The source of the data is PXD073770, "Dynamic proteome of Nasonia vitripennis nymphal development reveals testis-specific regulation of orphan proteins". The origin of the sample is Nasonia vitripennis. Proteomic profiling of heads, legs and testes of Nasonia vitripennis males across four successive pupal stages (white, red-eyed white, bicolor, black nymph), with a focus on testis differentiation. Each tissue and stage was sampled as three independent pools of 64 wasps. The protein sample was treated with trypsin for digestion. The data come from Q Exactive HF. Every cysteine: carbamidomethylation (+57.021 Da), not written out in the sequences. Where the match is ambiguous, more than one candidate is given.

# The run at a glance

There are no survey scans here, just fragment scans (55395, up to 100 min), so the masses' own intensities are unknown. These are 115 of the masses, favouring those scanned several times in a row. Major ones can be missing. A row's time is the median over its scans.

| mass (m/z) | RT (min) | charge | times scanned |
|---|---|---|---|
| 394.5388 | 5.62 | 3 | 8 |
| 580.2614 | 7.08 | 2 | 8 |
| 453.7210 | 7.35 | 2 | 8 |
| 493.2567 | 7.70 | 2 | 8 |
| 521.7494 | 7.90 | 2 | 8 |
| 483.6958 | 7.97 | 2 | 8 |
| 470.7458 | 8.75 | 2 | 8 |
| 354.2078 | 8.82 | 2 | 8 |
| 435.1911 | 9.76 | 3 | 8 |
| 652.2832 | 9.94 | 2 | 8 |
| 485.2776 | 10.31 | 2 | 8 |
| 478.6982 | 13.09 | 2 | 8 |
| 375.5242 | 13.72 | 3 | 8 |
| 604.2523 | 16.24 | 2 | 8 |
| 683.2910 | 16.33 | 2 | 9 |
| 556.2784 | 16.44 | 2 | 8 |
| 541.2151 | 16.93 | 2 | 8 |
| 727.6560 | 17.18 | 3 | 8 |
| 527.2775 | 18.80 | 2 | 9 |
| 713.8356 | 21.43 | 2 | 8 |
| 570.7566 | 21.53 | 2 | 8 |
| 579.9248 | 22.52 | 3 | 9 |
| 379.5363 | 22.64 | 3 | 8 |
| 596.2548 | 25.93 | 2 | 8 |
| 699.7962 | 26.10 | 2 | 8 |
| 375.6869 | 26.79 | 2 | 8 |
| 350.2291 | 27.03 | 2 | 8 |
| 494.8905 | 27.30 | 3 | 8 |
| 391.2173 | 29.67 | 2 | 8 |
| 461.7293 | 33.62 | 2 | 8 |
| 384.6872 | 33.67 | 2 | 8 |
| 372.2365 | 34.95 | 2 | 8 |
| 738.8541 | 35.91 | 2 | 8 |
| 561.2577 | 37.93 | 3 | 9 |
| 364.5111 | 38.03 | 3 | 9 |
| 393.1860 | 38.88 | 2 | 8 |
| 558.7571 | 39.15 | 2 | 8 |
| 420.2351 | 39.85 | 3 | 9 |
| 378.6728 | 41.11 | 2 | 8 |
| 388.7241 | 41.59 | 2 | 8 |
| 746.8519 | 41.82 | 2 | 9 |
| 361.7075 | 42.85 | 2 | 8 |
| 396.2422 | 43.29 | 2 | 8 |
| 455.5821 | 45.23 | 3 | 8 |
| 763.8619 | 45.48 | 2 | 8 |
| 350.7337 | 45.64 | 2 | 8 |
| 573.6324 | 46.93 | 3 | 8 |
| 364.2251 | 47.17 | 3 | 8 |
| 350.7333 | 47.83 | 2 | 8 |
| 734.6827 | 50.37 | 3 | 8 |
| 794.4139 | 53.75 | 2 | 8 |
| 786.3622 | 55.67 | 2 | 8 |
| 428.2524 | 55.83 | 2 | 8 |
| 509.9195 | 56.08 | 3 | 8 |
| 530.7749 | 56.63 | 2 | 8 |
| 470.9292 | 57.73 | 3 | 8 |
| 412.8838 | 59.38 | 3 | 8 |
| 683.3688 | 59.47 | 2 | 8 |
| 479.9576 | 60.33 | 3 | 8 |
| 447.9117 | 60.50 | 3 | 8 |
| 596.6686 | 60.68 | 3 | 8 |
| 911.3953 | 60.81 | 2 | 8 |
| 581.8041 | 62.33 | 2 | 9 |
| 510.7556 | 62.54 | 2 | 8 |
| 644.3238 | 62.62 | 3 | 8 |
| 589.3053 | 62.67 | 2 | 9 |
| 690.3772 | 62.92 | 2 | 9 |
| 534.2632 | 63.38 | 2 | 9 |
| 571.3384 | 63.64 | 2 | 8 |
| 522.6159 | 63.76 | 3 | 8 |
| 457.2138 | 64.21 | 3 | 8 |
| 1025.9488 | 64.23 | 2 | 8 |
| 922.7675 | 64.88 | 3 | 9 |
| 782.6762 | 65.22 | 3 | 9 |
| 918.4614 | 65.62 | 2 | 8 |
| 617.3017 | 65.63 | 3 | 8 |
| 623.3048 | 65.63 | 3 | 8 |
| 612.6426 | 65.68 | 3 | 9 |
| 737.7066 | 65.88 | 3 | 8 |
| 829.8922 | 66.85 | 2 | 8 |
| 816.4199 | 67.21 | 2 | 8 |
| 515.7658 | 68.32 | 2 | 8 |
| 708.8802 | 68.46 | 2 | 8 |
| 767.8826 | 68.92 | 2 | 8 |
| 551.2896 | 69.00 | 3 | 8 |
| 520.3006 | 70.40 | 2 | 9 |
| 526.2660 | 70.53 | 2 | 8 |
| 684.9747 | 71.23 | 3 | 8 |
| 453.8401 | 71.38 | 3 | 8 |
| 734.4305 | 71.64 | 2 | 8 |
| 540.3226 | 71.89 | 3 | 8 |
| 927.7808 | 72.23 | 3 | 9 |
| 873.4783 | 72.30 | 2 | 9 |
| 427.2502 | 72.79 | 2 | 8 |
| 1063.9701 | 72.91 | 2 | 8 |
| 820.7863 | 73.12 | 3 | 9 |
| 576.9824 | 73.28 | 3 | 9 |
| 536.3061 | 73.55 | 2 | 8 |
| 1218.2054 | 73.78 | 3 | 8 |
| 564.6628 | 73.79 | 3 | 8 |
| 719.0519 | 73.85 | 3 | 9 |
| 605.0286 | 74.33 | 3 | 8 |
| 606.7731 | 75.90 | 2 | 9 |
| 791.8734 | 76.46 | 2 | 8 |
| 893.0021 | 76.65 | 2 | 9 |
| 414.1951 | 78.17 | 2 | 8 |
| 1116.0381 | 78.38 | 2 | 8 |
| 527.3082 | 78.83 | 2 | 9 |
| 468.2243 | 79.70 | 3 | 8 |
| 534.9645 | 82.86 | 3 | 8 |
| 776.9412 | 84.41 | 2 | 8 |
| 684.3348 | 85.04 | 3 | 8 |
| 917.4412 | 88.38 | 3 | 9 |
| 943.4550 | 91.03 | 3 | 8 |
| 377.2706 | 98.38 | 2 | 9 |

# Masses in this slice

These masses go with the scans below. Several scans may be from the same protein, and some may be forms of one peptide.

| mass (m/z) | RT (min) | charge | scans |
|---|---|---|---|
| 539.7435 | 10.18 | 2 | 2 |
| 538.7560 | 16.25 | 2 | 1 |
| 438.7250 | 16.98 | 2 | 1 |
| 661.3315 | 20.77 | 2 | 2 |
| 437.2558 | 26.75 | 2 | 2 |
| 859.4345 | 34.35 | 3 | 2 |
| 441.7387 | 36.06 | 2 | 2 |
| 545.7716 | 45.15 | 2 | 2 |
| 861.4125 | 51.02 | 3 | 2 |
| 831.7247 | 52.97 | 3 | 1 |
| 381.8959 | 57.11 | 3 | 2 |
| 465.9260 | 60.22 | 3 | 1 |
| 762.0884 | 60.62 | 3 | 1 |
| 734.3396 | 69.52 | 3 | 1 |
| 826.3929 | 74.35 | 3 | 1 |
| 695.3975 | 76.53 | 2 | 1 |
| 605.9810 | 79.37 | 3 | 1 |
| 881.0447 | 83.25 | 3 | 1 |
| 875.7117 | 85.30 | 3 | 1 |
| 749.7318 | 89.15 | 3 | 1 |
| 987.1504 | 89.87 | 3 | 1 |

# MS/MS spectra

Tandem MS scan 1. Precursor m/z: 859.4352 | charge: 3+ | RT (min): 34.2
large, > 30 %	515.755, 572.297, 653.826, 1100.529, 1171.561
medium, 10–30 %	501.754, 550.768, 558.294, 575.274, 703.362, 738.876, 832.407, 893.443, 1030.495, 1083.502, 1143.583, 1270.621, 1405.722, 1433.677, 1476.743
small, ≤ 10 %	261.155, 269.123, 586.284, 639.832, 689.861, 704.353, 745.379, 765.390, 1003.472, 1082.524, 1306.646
Fragment ions: 261.155 (y2+), 575.274 (y5+), 745.379 (y7+), 832.407 (y8+), 1003.472 (y10+), 1100.529 (y11+), 550.768 (y11++), 1171.561 (y12+), 586.284 (y12++), 1270.621 (y13+), 1433.677 (y14+), 765.390 (b7+), 893.443 (b8+), 1030.495 (b9+), 515.755 (b9++), 1143.583 (b10+), 572.297 (b10++), 1306.646 (b11+), 653.826 (b11++), 1405.722 (b12+), 703.362 (b12++), 1476.743 (b13+), 738.876 (b13++), 1082.524 (y11-H2O+), 1083.502 (y11-NH3+), 269.123 (PGN internal)
Potential peptides:
  LAQSEHVQHIYVAPGNSGIGQENK - 0.99
Source protein: Trifunctional purine biosynthetic protein adenosine-3 (A0A7M7G3M4)

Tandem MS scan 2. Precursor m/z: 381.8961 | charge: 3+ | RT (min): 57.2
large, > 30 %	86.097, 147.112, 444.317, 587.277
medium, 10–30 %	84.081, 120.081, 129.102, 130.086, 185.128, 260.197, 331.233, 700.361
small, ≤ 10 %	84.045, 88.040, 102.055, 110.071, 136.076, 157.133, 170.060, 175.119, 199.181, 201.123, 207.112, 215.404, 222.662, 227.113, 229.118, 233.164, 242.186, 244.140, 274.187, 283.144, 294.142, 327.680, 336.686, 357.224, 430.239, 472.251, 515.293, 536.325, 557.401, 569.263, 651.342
Fragment ions: 147.112 (y1+), 260.197 (y2+), 331.233 (y3+), 444.317 (y4+), 222.662 (y4++), 557.401 (y5+), 244.140 (b2+), 357.224 (b3+), 472.251 (b4+), 587.277 (b5+), 294.142 (b5++), 700.361 (b6+), 129.102 (y1-H2O+), 130.086 (y1-NH3+), 242.186 (y2-H2O+), 227.113 (b2-NH3+), 569.263 (b5-H2O+), 157.133 (IA-CO internal), 185.128 (IA internal), 201.123 (LD-CO internal), 229.118 (LD internal), 84.081 (imm. K-NH3), 86.097 (imm. L/I), 88.040 (imm. D)
Potential peptides:
  SRLDDIIALK - 0.99
Source protein: Uncharacterized protein (A0A7M7GDN4)

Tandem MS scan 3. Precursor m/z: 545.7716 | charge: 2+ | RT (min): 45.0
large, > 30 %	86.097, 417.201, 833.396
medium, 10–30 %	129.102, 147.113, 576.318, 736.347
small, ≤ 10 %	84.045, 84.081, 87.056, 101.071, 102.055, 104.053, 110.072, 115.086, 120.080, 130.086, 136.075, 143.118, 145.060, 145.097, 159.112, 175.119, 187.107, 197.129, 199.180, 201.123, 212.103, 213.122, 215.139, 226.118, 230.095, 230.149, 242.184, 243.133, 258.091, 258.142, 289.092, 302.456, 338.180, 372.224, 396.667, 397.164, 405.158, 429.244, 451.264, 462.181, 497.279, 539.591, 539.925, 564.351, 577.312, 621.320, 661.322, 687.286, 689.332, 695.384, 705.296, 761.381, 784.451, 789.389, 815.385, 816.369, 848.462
Fragment ions: 147.113 (y1+), 372.224 (y3+), 429.244 (y4+), 576.318 (y5+), 736.347 (y6+), 833.396 (y7+), 417.201 (y7++), 145.060 (b2+), 258.142 (b3+), 816.369 (b8+), 129.102 (y1-H2O+), 130.086 (y1-NH3+), 230.149 (a3+), 226.118 (PQ internal), 230.095 (PC-CO internal), 258.091 (PC internal), 405.158 (PCF internal), 462.181 (PCFG internal), 687.286 (PCFGPQ internal), 84.045 (imm. Q-NH3), 84.081 (imm. K-NH3), 86.097 (imm. L/I), 101.071 (imm. Q), 120.080 (imm. F)
Potential peptides:
  SGIPCFGPQK - 0.99
Source protein: Trifunctional purine biosynthetic protein adenosine-3 (A0A7M7G3M4)

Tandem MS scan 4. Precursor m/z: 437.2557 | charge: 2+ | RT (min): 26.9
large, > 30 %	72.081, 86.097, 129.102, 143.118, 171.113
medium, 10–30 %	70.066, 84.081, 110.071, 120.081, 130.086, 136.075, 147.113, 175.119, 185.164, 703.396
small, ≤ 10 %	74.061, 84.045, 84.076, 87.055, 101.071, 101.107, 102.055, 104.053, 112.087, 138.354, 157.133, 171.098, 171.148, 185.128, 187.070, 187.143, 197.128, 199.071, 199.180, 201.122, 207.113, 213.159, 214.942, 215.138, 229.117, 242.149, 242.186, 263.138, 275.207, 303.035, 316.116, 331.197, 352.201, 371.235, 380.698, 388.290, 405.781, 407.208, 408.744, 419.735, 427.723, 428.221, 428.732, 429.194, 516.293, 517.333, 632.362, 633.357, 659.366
Fragment ions: 147.113 (y1+), 275.207 (y2+), 388.290 (y3+), 517.333 (y4+), 632.362 (y5+), 703.396 (y6+), 352.201 (y6++), 408.744 (y7++), 171.113 (b2+), 242.149 (b3+), 129.102 (y1-H2O+), 130.086 (y1-NH3+), 143.118 (a2+), 157.133 (LA-CO internal), 185.128 (LA internal), 187.070 (AD internal), 242.186 (LK internal), 429.194 (LADE internal), 84.045 (imm. E-H2O), 84.081 (imm. K-NH3), 86.097 (imm. L/I), 101.107 (imm. K), 102.055 (imm. E)
Potential peptides:
  GLADELKK - 0.99
Source protein: Trifunctional purine biosynthetic protein adenosine-3 (A0A7M7G3M4)

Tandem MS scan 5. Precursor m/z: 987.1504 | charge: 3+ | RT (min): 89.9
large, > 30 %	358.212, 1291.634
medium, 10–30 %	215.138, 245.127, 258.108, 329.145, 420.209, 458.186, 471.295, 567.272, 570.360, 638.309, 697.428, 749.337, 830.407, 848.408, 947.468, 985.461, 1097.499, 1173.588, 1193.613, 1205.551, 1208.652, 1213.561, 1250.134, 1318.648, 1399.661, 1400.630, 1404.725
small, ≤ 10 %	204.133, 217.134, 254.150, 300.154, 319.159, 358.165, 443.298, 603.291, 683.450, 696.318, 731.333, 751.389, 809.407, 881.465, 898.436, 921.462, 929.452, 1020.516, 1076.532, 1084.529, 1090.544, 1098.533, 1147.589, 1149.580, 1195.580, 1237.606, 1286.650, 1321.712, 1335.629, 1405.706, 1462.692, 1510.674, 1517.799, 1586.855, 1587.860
Fragment ions: 204.133 (y2+), 319.159 (y3+), 420.209 (y4+), 567.272 (y5+), 638.309 (y6+), 751.389 (y7+), 898.436 (y8+), 985.461 (y9+), 1084.529 (y10+), 1213.561 (y11+), 1399.661 (y13+), 749.337 (b8+), 848.408 (b9+), 947.468 (b10+), 1076.532 (b11+), 1205.551 (b12+), 1318.648 (b13+), 921.462 (y9-CH4SO+), 1195.580 (y11-H2O+), 1335.629 (y13-CH4SO+), 1510.674 (y14-NH3+), 731.333 (b8-H2O+), 830.407 (b9-H2O+), 929.452 (b10-H2O+), 258.108 (AGE internal)
Potential peptides:
  FGSAGETVVVEELLQGEEVSM[Oxidation]LAFTDGK picked at isotope +1 - 0.98
Source protein: Trifunctional purine biosynthetic protein adenosine-3 (A0A7M7G3M4)

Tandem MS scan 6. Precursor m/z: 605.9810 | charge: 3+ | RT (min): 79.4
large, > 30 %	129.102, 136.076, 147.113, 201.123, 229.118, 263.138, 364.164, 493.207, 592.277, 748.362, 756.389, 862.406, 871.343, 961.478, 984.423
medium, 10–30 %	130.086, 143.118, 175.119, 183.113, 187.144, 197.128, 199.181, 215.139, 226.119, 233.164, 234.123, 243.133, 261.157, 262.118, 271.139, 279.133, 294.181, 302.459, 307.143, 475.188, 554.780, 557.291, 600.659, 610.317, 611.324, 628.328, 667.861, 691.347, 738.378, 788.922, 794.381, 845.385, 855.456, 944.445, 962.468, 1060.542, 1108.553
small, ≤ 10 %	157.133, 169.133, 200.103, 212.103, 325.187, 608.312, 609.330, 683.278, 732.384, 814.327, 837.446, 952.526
Fragment ions: 147.113 (y1+), 307.143 (y2+), 364.164 (y3+), 493.207 (y4+), 592.277 (y5+), 691.347 (y6+), 748.362 (y7+), 862.406 (y8+), 961.478 (y9+), 1060.542 (y10+), 229.118 (b2+), 557.291 (b6+), 628.328 (b7+), 756.389 (b8+), 855.456 (b9+), 129.102 (y1-H2O+), 130.086 (y1-NH3+), 845.385 (y8-NH3+), 944.445 (y9-NH3+), 610.317 (b7-H2O+), 738.378 (b8-H2O+), 837.446 (b9-H2O+), 1108.553 (b12-NH3+), 201.123 (a2+), 200.103 (AQ internal), 271.139 (AAQ internal)
Potential peptides:
  LDVGTAAQVVNGVVEGCK - 0.99
Source protein: Trifunctional purine biosynthetic protein adenosine-3 (A0A7M7G3M4)

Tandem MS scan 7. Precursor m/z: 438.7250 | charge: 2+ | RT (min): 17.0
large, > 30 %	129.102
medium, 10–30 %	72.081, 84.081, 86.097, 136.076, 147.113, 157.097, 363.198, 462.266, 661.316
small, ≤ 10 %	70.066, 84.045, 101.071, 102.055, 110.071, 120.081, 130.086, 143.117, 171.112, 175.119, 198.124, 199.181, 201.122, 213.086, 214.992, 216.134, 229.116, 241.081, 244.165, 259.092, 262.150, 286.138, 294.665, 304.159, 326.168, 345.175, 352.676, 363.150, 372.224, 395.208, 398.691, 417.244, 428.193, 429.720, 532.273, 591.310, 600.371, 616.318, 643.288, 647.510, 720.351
Fragment ions: 175.119 (y1+), 262.150 (y2+), 363.198 (y3+), 462.266 (y4+), 591.310 (y5+), 720.351 (y6+), 157.097 (b2+), 286.138 (b3+), 129.102 (a2+), 429.720 (p-H2O++), 201.122 (VT internal), 229.116 (VE internal), 241.081 (EE-H2O internal), 259.092 (EE internal), 72.081 (imm. V), 84.045 (imm. E-H2O), 102.055 (imm. E)
Potential peptides:
  GVEEVTSR - 0.99
Source protein: Trifunctional purine biosynthetic protein adenosine-3 (A0A7M7G3M4)

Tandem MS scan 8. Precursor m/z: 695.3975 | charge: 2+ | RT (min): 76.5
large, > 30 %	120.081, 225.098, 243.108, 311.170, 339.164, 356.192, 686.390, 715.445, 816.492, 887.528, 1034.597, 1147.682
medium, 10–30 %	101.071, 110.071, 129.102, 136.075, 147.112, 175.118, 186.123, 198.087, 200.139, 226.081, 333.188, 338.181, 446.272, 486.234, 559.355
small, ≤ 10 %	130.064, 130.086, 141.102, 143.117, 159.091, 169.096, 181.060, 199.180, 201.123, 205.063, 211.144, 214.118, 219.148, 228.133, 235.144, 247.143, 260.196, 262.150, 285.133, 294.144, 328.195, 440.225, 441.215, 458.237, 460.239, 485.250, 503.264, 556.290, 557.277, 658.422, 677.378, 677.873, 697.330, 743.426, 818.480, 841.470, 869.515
Fragment ions: 175.118 (y1+), 262.150 (y2+), 333.188 (y3+), 446.272 (y4+), 559.355 (y5+), 658.422 (y6+), 715.445 (y7+), 816.492 (y8+), 887.528 (y9+), 1034.597 (y10+), 1147.682 (y11+), 243.108 (b2+), 356.192 (b3+), 503.264 (b4+), 869.515 (y9-H2O+), 225.098 (b2-H2O+), 226.081 (b2-NH3+), 338.181 (b3-H2O+), 339.164 (b3-NH3+), 485.250 (b4-H2O+), 486.234 (b4-NH3+), 556.290 (b5-H2O+), 101.071 (a1+), 328.195 (a3+), 686.390 (p-H2O++), 200.139 (NI-CO internal), 228.133 (NI internal), 120.081 (imm. F)
Potential peptides:
  QNIFATGVILASR - 0.99
Source protein: Trifunctional purine biosynthetic protein adenosine-3 (A0A7M7G3M4)

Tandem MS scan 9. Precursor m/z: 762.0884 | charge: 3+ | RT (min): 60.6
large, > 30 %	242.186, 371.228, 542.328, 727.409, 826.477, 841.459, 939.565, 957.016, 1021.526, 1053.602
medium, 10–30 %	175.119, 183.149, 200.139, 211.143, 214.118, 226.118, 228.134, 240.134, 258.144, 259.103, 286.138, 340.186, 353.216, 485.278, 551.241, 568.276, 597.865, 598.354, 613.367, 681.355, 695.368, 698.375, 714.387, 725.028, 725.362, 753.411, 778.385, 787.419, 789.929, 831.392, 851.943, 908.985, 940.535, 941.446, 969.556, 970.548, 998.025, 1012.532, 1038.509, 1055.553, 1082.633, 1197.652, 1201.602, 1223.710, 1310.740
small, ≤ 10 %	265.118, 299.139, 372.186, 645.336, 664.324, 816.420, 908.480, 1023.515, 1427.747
Fragment ions: 645.336 (y5+), 841.459 (y7+), 969.556 (y8+), 485.278 (y8++), 1082.633 (y9+), 1197.652 (y10+), 787.419 (y13++), 851.943 (y14++), 908.480 (y15++), 957.016 (y16++), 1021.526 (y17++), 681.355 (y17+++), 242.186 (b2+), 371.228 (b3+), 1201.602 (b10+), 258.144 (y2-NH3+), 1012.532 (y17-H2O++), 353.216 (b3-H2O+), 340.186 (EPI internal), 908.985 (y15++ iso1)
Potential peptides:
  LKEPIEFTQDIKPVCLPQK picked at isotope +1 - 0.99
Source protein: Peptidase S1 domain-containing protein (A0A7M7QX29)

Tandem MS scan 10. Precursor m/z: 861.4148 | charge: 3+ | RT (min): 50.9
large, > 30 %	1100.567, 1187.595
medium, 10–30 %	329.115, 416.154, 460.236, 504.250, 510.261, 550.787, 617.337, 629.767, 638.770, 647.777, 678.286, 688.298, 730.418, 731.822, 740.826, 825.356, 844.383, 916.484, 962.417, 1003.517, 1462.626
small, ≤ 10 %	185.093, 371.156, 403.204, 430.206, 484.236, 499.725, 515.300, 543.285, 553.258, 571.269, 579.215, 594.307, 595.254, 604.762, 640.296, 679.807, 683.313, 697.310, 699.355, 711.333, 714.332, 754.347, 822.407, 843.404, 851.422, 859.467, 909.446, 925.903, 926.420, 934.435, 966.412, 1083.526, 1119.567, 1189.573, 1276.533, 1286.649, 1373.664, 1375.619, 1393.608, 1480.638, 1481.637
Fragment ions: 403.204 (y4+), 504.250 (y5+), 617.337 (y6+), 730.418 (y7+), 859.467 (y8+), 916.484 (y9+), 1003.517 (y10+), 1100.567 (y11+), 550.787 (y11++), 1187.595 (y12+), 594.307 (y12++), 1286.649 (y13+), 416.154 (b3+), 579.215 (b4+), 678.286 (b5+), 825.356 (b6+), 962.417 (b7+), 647.777 (b11++), 1393.608 (b12+), 697.310 (b12++), 1480.638 (b13+), 740.826 (b13++), 925.903 (b17++), 1083.526 (y11-NH3+), 595.254 (b10-H2O++), 1276.533 (b11-H2O+), 638.770 (b11-H2O++), 1375.619 (b12-H2O+), 688.298 (b12-H2O++), 1462.626 (b13-H2O+), 731.822 (b13-H2O++), 185.093 (SP internal), 371.156 (PSGE internal), 484.236 (PSGEL internal), 1481.637 (b13+ iso1)
Potential peptides:
  YDHYVFHSGTSVSPSGELLTNGGR picked at isotope +2 - 0.99
Source protein: Trifunctional purine biosynthetic protein adenosine-3 (A0A7M7G3M4)

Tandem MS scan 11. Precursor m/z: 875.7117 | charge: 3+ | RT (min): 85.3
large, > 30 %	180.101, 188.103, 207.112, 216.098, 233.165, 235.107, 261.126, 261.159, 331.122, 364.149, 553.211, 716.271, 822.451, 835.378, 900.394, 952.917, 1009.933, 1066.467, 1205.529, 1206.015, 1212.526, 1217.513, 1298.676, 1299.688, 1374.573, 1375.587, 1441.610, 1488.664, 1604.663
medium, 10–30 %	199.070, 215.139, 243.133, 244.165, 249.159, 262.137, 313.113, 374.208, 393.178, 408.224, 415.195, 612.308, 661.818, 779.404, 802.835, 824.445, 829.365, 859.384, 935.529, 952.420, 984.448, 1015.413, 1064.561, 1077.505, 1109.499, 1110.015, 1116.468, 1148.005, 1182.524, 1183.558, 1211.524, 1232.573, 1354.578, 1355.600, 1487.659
Fragment ions: 262.137 (y2+), 393.178 (y3+), 553.211 (y4+), 716.271 (y5+), 829.365 (y6+), 900.394 (y7+), 1015.413 (y8+), 1116.468 (y9+), 1217.513 (y10+), 1354.578 (y11+), 1441.610 (y12+), 1604.663 (y13+), 802.835 (y13++), 859.384 (y14++), 952.420 (y15++), 1009.933 (y16++), 1066.467 (y17++), 1148.005 (y18++), 1205.529 (y19++), 216.098 (b2+), 331.122 (b3+), 199.070 (b2-NH3+), 313.113 (b3-H2O+), 188.103 (a2+), 415.195 (LDW internal), 952.917 (y15++ iso1)
Potential peptides:
  NTDYLDWIYSHTTDAIYCMDK - 0.99
Source protein: Peptidase S1 domain-containing protein (A0A7M7QX29)

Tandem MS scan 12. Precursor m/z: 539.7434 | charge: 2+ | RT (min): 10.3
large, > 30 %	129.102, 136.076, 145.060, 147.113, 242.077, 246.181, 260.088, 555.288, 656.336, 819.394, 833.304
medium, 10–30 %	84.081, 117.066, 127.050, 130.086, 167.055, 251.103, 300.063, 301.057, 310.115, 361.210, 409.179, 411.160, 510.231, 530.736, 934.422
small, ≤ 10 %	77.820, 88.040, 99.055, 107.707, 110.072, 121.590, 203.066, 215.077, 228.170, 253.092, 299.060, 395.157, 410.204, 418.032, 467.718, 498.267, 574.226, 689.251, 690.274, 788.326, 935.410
Fragment ions: 147.113 (y1+), 246.181 (y2+), 361.210 (y3+), 498.267 (y4+), 555.288 (y5+), 656.336 (y6+), 819.394 (y7+), 410.204 (y7++), 934.422 (y8+), 467.718 (y8++), 145.060 (b2+), 260.088 (b3+), 833.304 (b8+), 129.102 (y1-H2O+), 130.086 (y1-NH3+), 228.170 (y2-H2O+), 127.050 (b2-H2O+), 242.077 (b3-H2O+), 117.066 (a2+), 530.736 (p-H2O++), 203.066 (SD internal), 253.092 (HD internal), 310.115 (GHD internal), 411.160 (TGHD internal), 84.081 (imm. K-NH3), 88.040 (imm. D), 110.072 (imm. H), 136.076 (imm. Y)
Potential peptides:
  GSDYTGHDVK - 0.99
Source protein: Peptidase S1 domain-containing protein (A0A7M7QX29)

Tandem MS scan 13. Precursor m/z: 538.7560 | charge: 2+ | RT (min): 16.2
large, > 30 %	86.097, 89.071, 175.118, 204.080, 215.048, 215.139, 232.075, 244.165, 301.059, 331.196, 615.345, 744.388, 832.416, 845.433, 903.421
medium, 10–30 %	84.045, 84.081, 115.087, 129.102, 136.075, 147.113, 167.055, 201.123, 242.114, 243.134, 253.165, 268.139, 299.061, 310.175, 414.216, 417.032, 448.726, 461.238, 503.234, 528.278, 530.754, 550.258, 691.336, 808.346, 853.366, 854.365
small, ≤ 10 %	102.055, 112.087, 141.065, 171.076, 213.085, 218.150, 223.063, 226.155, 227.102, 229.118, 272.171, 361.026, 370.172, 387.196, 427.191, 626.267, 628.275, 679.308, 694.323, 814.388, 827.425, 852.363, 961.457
Fragment ions: 147.113 (y1+), 244.165 (y2+), 331.196 (y3+), 615.345 (y6+), 744.388 (y7+), 845.433 (y8+), 503.234 (y9++), 232.075 (b2+), 129.102 (y1-H2O+), 226.155 (y2-H2O+), 827.425 (y8-H2O+), 414.216 (y8-H2O++), 204.080 (a2+), 84.045 (imm. E-H2O), 84.081 (imm. K-NH3), 86.097 (imm. L/I), 102.055 (imm. E)
Potential peptides:
  ACTEGNLSPK - 0.99
Source protein: Trifunctional purine biosynthetic protein adenosine-3 (A0A7M7G3M4)

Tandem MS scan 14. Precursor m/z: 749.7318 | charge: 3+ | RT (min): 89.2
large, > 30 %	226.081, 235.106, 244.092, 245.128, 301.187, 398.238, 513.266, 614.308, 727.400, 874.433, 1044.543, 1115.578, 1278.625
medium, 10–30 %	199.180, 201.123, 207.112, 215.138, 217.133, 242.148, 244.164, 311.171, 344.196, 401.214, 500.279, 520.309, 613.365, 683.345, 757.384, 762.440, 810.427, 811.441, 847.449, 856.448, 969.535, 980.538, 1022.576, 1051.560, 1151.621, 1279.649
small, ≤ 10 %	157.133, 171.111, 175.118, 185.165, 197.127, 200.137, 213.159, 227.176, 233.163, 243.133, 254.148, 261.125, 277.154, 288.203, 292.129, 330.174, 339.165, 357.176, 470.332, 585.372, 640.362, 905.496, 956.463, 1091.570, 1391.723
Fragment ions: 244.164 (y2+), 301.187 (y3+), 513.266 (y5+), 614.308 (y6+), 727.400 (y7+), 874.433 (y8+), 1044.543 (y10+), 1115.578 (y11+), 1278.625 (y12+), 1391.723 (y13+), 244.092 (b2+), 357.176 (b3+), 757.384 (b7+), 856.448 (b8+), 969.535 (b9+), 980.538 (y10-CH4SO+), 226.081 (b2-H2O+), 339.165 (b3-H2O+), 683.345 (b6-NH3+), 171.111 (GL internal), 185.165 (VL-CO internal), 197.127 (IT-H2O internal), 207.112 (YA-CO internal), 213.159 (VL internal), 215.138 (IT internal), 217.133 (PF-CO internal), 235.106 (YA internal), 242.148 (AGL internal), 245.128 (PF internal), 261.125 (LM[Oxidation] internal), 277.154 (LY internal), 292.129 (YAG internal), 344.196 (PFV internal), 401.214 (PFVG internal), 613.365 (PFVGVL internal)
Potential peptides:
  ENIPFVGVLYAGLM[Oxidation]ITPDGPK - 0.99
Source protein: Trifunctional purine biosynthetic protein adenosine-3 (A0A7M7G3M4)

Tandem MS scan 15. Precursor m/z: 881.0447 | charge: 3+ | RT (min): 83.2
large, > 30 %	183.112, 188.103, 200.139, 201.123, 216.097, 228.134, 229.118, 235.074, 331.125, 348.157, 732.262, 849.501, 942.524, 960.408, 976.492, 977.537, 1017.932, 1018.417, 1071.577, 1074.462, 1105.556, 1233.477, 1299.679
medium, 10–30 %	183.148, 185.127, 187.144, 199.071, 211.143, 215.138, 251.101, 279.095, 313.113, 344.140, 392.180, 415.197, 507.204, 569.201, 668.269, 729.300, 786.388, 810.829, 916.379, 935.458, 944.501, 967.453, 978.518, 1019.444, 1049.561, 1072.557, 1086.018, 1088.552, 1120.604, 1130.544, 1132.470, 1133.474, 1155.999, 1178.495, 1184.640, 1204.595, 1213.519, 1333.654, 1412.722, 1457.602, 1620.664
Compared with scan 11, the neutral mass is about 16.00 Da heavier. The peaks in common include scan 11's b2+ and b3+. Shifted by that mass: scan 11's y4+ to 569.201, y5+ to 732.262, y7+ to 916.379, y9+ to 1132.470, y12+ to 1457.602.
Fragment ions: 569.201 (y4+), 732.262 (y5+), 916.379 (y7+), 1132.470 (y9+), 1457.602 (y12+), 729.300 (y12++), 1620.664 (y13+), 810.829 (y13++), 960.408 (y15++), 1017.932 (y16++), 1074.462 (y17++), 1155.999 (y18++), 1213.519 (y19++), 216.097 (b2+), 331.125 (b3+), 668.269 (y5-CH4SO+), 507.204 (y8-H2O++), 199.071 (b2-NH3+), 313.113 (b3-H2O+), 188.103 (a2+), 392.180 (DYL internal), 415.197 (LDW internal), 1133.474 (y9+ iso1)
Potential peptides:
  NTDYLDWIYSHTTDAIYCM[Oxidation]DK - 0.99
Source protein: Peptidase S1 domain-containing protein (A0A7M7QX29)

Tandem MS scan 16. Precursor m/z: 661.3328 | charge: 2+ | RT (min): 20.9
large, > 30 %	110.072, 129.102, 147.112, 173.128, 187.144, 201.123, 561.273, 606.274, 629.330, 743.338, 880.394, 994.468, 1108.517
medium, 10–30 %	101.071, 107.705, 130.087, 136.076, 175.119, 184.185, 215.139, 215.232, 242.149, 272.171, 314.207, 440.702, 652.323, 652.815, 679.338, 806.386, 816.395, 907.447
Fragment ions: 147.112 (y1+), 743.338 (y6+), 880.394 (y7+), 440.702 (y7++), 561.273 (y9++), 201.123 (b2+), 314.207 (b3+), 129.102 (y1-H2O+), 130.087 (y1-NH3+), 679.338 (y6-CH4SO+), 816.395 (y7-CH4SO+), 994.468 (b9-H2O+), 173.128 (a2+), 629.330 (p-CH4SO++), 652.323 (p-H2O++), 652.815 (p-NH3++), 242.149 (LQ internal), 101.071 (imm. Q), 110.072 (imm. H), 136.076 (imm. Y)
Potential peptides:
  SILQHGQM[Oxidation]TYK - 0.99
Source protein: Trifunctional purine biosynthetic protein adenosine-3 (A0A7M7G3M4)

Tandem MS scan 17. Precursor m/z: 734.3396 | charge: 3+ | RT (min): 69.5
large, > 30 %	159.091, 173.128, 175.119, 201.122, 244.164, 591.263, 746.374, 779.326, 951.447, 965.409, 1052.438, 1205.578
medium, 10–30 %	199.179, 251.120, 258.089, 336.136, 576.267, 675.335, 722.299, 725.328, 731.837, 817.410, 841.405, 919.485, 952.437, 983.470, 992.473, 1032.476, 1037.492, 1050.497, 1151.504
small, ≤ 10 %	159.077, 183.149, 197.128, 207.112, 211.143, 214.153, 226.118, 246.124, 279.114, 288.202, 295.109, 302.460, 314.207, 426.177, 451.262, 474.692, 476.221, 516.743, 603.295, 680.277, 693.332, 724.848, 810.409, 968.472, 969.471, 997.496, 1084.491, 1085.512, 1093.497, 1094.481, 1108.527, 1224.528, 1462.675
Fragment ions: 175.119 (y1+), 591.263 (y5+), 722.299 (y6+), 779.326 (y7+), 965.409 (y8+), 1052.438 (y9+), 1151.504 (y10+), 576.267 (y10++), 680.277 (b6+), 951.447 (b9+), 476.221 (b9++), 1050.497 (b10+), 474.692 (y8-NH3++), 1462.675 (b14-NH3+), 731.837 (b14-NH3++), 159.091 (imm. W)
Potential peptides:
  DSGKYETIGVVSWGMGCAQR - 0.90
Source protein: Peptidase S1 domain-containing protein (A0A7M7QX29)
Probable second peptide in the scan: TVSIEPLPCPAGYAAVNESAR (3+, m/z 734.70): 201.122 (b2+), 675.335 (y6+), 746.374 (y7+), 817.410 (y8+), 997.496 (b9+), 1037.492 (y10+), 1108.527 (y11+), 1205.578 (y12+)

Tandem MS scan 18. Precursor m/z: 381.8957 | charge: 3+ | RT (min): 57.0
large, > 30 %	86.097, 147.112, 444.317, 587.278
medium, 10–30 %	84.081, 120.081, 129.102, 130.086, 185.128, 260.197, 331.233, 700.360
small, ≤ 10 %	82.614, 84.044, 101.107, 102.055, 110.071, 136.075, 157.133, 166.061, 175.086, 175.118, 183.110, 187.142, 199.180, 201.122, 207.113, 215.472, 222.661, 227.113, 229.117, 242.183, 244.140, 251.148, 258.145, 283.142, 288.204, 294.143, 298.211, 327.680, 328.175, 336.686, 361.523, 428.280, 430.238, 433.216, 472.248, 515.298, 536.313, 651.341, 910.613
The same precursor as scan 2 and at about the same time. Recurring here: that scan's b5+, b5++, b6+, y1+, y2+, y3+, y4+ and y4++.
Fragment ions: 147.112 (y1+), 260.197 (y2+), 331.233 (y3+), 444.317 (y4+), 222.661 (y4++), 244.140 (b2+), 472.248 (b4+), 587.278 (b5+), 294.143 (b5++), 700.360 (b6+), 129.102 (y1-H2O+), 130.086 (y1-NH3+), 227.113 (b2-NH3+), 157.133 (IA-CO internal), 185.128 (IA internal), 201.122 (LD-CO internal), 229.117 (LD internal), 298.211 (IIA internal), 84.081 (imm. K-NH3), 86.097 (imm. L/I), 101.107 (imm. K)
Potential peptides:
  SRLDDIIALK - 0.99
Source protein: Uncharacterized protein (A0A7M7GDN4)

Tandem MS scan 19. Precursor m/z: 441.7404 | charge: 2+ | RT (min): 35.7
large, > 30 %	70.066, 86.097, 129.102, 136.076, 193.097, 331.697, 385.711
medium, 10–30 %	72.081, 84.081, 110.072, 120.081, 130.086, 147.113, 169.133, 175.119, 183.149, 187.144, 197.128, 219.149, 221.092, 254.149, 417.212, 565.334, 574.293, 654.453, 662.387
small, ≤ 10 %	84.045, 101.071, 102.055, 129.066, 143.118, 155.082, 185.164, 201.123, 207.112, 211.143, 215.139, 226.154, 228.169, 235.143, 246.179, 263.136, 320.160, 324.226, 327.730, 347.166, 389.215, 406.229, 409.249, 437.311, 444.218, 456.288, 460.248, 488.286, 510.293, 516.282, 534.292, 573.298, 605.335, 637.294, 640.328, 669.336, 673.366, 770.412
Fragment ions: 147.113 (y1+), 246.179 (y2+), 565.334 (y5+), 662.387 (y6+), 331.697 (y6++), 221.092 (b2+), 637.294 (b6+), 129.102 (y1-H2O+), 130.086 (y1-NH3+), 228.169 (y2-H2O+), 193.097 (a2+), 155.082 (PG internal), 235.143 (VY-CO internal), 254.149 (PGV internal), 263.136 (VY internal), 320.160 (GVY internal), 417.212 (YPGV internal), 516.282 (PGVYV internal), 70.066 (imm. P), 72.081 (imm. V), 84.081 (imm. K-NH3), 136.076 (imm. Y)
Potential peptides:
  GYPGVYVK - 0.99
Source protein: Peptidase S1 domain-containing protein (A0A7M7QX29)

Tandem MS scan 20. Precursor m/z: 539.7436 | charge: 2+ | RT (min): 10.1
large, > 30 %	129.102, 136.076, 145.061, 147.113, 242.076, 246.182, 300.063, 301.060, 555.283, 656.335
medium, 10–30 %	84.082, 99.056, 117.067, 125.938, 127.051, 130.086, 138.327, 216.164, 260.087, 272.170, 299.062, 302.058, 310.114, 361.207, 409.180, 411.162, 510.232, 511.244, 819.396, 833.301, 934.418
The same precursor as scan 12 and at about the same time. Recurring here: that scan's b8+, y1+, y2+, y3+, y5+, y6+, y7+ and y8+.
Fragment ions: 147.113 (y1+), 246.182 (y2+), 361.207 (y3+), 555.283 (y5+), 656.335 (y6+), 819.396 (y7+), 934.418 (y8+), 145.061 (b2+), 260.087 (b3+), 833.301 (b8+), 129.102 (y1-H2O+), 130.086 (y1-NH3+), 127.051 (b2-H2O+), 242.076 (b3-H2O+), 117.067 (a2+), 310.114 (GHD internal), 409.180 (GHDV internal), 411.162 (TGHD internal), 84.082 (imm. K-NH3), 136.076 (imm. Y)
Potential peptides:
  GSDYTGHDVK - 0.99
Source protein: Peptidase S1 domain-containing protein (A0A7M7QX29)

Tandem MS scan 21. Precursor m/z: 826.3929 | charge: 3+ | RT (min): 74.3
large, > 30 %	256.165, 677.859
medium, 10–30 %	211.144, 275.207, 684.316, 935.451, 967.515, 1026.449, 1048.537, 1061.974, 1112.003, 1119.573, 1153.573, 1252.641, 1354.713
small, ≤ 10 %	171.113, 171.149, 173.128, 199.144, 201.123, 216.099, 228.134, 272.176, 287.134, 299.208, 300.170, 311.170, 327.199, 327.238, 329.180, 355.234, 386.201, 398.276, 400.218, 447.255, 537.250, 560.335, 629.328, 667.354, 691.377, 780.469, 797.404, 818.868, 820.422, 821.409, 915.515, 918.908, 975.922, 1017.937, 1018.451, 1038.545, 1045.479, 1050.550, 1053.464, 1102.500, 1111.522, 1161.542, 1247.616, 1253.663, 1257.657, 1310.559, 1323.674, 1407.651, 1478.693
Fragment ions: 275.207 (y2+), 447.255 (y4+), 560.335 (y5+), 691.377 (y6+), 820.422 (y7+), 935.451 (y8+), 1048.537 (y9+), 1119.573 (y10+), 1247.616 (y11+), 1407.651 (y12+), 1478.693 (y13+), 918.908 (y16++), 975.922 (y17++), 1026.449 (y18++), 1061.974 (y19++), 1111.522 (y20++), 256.165 (b3+), 355.234 (b4+), 1017.937 (y18-NH3++), 1053.464 (y19-NH3++), 1102.500 (y20-H2O++), 327.238 (a4+), 287.134 (ATN internal), 386.201 (VATN internal)
Potential peptides:
  GVVVATNNDEACQAIDEMLGDKK - 0.99
Source protein: Trifunctional purine biosynthetic protein adenosine-3 (A0A7M7G3M4)

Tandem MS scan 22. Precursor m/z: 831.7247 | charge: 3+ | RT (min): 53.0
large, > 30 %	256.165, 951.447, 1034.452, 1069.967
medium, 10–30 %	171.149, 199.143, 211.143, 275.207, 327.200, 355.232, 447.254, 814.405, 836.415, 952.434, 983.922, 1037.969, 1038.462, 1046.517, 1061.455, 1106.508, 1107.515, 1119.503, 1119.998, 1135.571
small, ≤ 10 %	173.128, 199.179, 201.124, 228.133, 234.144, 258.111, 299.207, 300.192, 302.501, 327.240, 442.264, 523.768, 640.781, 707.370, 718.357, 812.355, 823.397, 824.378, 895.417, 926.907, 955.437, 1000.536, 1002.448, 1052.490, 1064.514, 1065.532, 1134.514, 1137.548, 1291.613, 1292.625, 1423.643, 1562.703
Compared with scan 21, this peptide measures about 16.00 Da heavier. Recurring here: scan 21's b3+, b4+, y2+ and y4+. Moved by the same mass: scan 21's y6+ to 707.370, y7+ to 836.415, y8+ to 951.447, y9+ to 1064.514, y10+ to 1135.571.
Fragment ions: 275.207 (y2+), 447.254 (y4+), 707.370 (y6+), 836.415 (y7+), 951.447 (y8+), 1064.514 (y9+), 1135.571 (y10+), 1423.643 (y12+), 812.355 (y14++), 926.907 (y16++), 983.922 (y17++), 1034.452 (y18++), 1069.967 (y19++), 1119.503 (y20++), 256.165 (b3+), 355.232 (b4+), 1046.517 (y9-H2O+), 523.768 (y9-H2O++), 1002.448 (y18-CH4SO++), 1037.969 (y19-CH4SO++), 1061.455 (y19-NH3++), 1052.490 (b11-H2O+), 327.240 (a4+), 171.149 (VV-CO internal), 199.143 (VV internal), 1038.462 (y19-CH4SO++ iso1), 1119.998 (y20++ iso1)
Potential peptides:
  GVVVATNNDEACQAIDEM[Oxidation]LGDKK - 0.99
Source protein: Trifunctional purine biosynthetic protein adenosine-3 (A0A7M7G3M4)
Probable second peptide in the scan: TVVAAIYEPPQESTR (2+, m/z 830.93): 201.124 (b2+), 300.192 (b3+), 442.264 (b5+), 814.405 (y7+), 1106.508 (y9+)

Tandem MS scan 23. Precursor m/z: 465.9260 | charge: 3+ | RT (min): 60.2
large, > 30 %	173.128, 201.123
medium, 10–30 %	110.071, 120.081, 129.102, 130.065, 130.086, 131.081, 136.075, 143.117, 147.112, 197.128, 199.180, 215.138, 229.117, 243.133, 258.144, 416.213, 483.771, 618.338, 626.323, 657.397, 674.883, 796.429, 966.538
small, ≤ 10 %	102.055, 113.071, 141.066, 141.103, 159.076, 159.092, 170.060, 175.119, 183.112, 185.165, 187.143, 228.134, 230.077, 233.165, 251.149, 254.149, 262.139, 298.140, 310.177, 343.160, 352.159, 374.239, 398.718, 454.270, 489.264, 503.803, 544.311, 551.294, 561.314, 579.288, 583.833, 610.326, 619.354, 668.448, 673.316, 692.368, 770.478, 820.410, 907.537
Fragment ions: 147.112 (y1+), 374.239 (y3+), 489.264 (y4+), 626.323 (y5+), 796.429 (y7+), 398.718 (y7++), 966.538 (y9+), 483.771 (y9++), 583.833 (y11++), 229.117 (b2+), 129.102 (y1-H2O+), 130.086 (y1-NH3+), 258.144 (y2-NH3+), 298.140 (b3-H2O+), 201.123 (a2+), 228.134 (GLG internal), 343.160 (DVQ internal), 352.159 (HDV internal), 110.071 (imm. H)
Potential peptides:
  DLSLGLGIHDVQK picked at isotope +1 - 0.99
Source protein: Peptidase S1 domain-containing protein (A0A7M7QX29)

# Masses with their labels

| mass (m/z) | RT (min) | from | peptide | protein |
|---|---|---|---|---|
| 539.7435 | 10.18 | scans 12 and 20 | GSDYTGHDVK | Peptidase S1 domain-containing protein (A0A7M7QX29) |
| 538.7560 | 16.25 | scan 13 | ACTEGNLSPK | Trifunctional purine biosynthetic protein adenosine-3 (A0A7M7G3M4) |
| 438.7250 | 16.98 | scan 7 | GVEEVTSR | Trifunctional purine biosynthetic protein adenosine-3 (A0A7M7G3M4) |
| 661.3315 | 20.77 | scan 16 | SILQHGQM[Oxidation]TYK | Trifunctional purine biosynthetic protein adenosine-3 (A0A7M7G3M4) |
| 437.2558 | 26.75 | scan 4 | GLADELKK | Trifunctional purine biosynthetic protein adenosine-3 (A0A7M7G3M4) |
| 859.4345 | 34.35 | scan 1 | LAQSEHVQHIYVAPGNSGIGQENK | Trifunctional purine biosynthetic protein adenosine-3 (A0A7M7G3M4) |
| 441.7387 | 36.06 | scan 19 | GYPGVYVK | Peptidase S1 domain-containing protein (A0A7M7QX29) |
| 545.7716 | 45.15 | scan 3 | SGIPCFGPQK | Trifunctional purine biosynthetic protein adenosine-3 (A0A7M7G3M4) |
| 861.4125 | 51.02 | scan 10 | YDHYVFHSGTSVSPSGELLTNGGR picked at isotope +2 | Trifunctional purine biosynthetic protein adenosine-3 (A0A7M7G3M4) |
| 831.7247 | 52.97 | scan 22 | GVVVATNNDEACQAIDEM[Oxidation]LGDKK | Trifunctional purine biosynthetic protein adenosine-3 (A0A7M7G3M4) |
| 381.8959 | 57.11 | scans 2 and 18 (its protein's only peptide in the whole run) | SRLDDIIALK | Uncharacterized protein (A0A7M7GDN4) (rests on one peptide) |
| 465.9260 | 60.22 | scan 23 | DLSLGLGIHDVQK picked at isotope +1 | Peptidase S1 domain-containing protein (A0A7M7QX29) |
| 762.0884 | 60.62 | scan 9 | LKEPIEFTQDIKPVCLPQK picked at isotope +1 | Peptidase S1 domain-containing protein (A0A7M7QX29) |
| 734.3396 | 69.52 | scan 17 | DSGKYETIGVVSWGMGCAQR | Peptidase S1 domain-containing protein (A0A7M7QX29) |
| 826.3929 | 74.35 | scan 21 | GVVVATNNDEACQAIDEMLGDKK | Trifunctional purine biosynthetic protein adenosine-3 (A0A7M7G3M4) |
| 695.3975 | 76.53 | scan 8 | QNIFATGVILASR | Trifunctional purine biosynthetic protein adenosine-3 (A0A7M7G3M4) |
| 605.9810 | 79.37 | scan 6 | LDVGTAAQVVNGVVEGCK | Trifunctional purine biosynthetic protein adenosine-3 (A0A7M7G3M4) |
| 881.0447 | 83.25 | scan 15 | NTDYLDWIYSHTTDAIYCM[Oxidation]DK | Peptidase S1 domain-containing protein (A0A7M7QX29) |
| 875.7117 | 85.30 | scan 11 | NTDYLDWIYSHTTDAIYCMDK | Peptidase S1 domain-containing protein (A0A7M7QX29) |
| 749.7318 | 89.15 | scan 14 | ENIPFVGVLYAGLM[Oxidation]ITPDGPK | Trifunctional purine biosynthetic protein adenosine-3 (A0A7M7G3M4) |
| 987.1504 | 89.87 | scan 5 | FGSAGETVVVEELLQGEEVSM[Oxidation]LAFTDGK picked at isotope +1 | Trifunctional purine biosynthetic protein adenosine-3 (A0A7M7G3M4) |

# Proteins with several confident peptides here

- Scans 1, 3, 4, 5, 6, 7, 8, 10, 13, 14, 16, 21 and 22: 12 peptides of Trifunctional purine biosynthetic protein adenosine-3 (A0A7M7G3M4). These scans cover residues 23-46, 83-100, 159-209, 267-287, 317-326, 332-344, 358-389, 433-443 and 548-565 of its 1010 residues.
- Scans 9, 11, 12, 15, 17, 19, 20 and 23: 6 peptides of Peptidase S1 domain-containing protein (A0A7M7QX29). These scans cover residues 295-307, 341-369 and 436-484 of its 484 residues.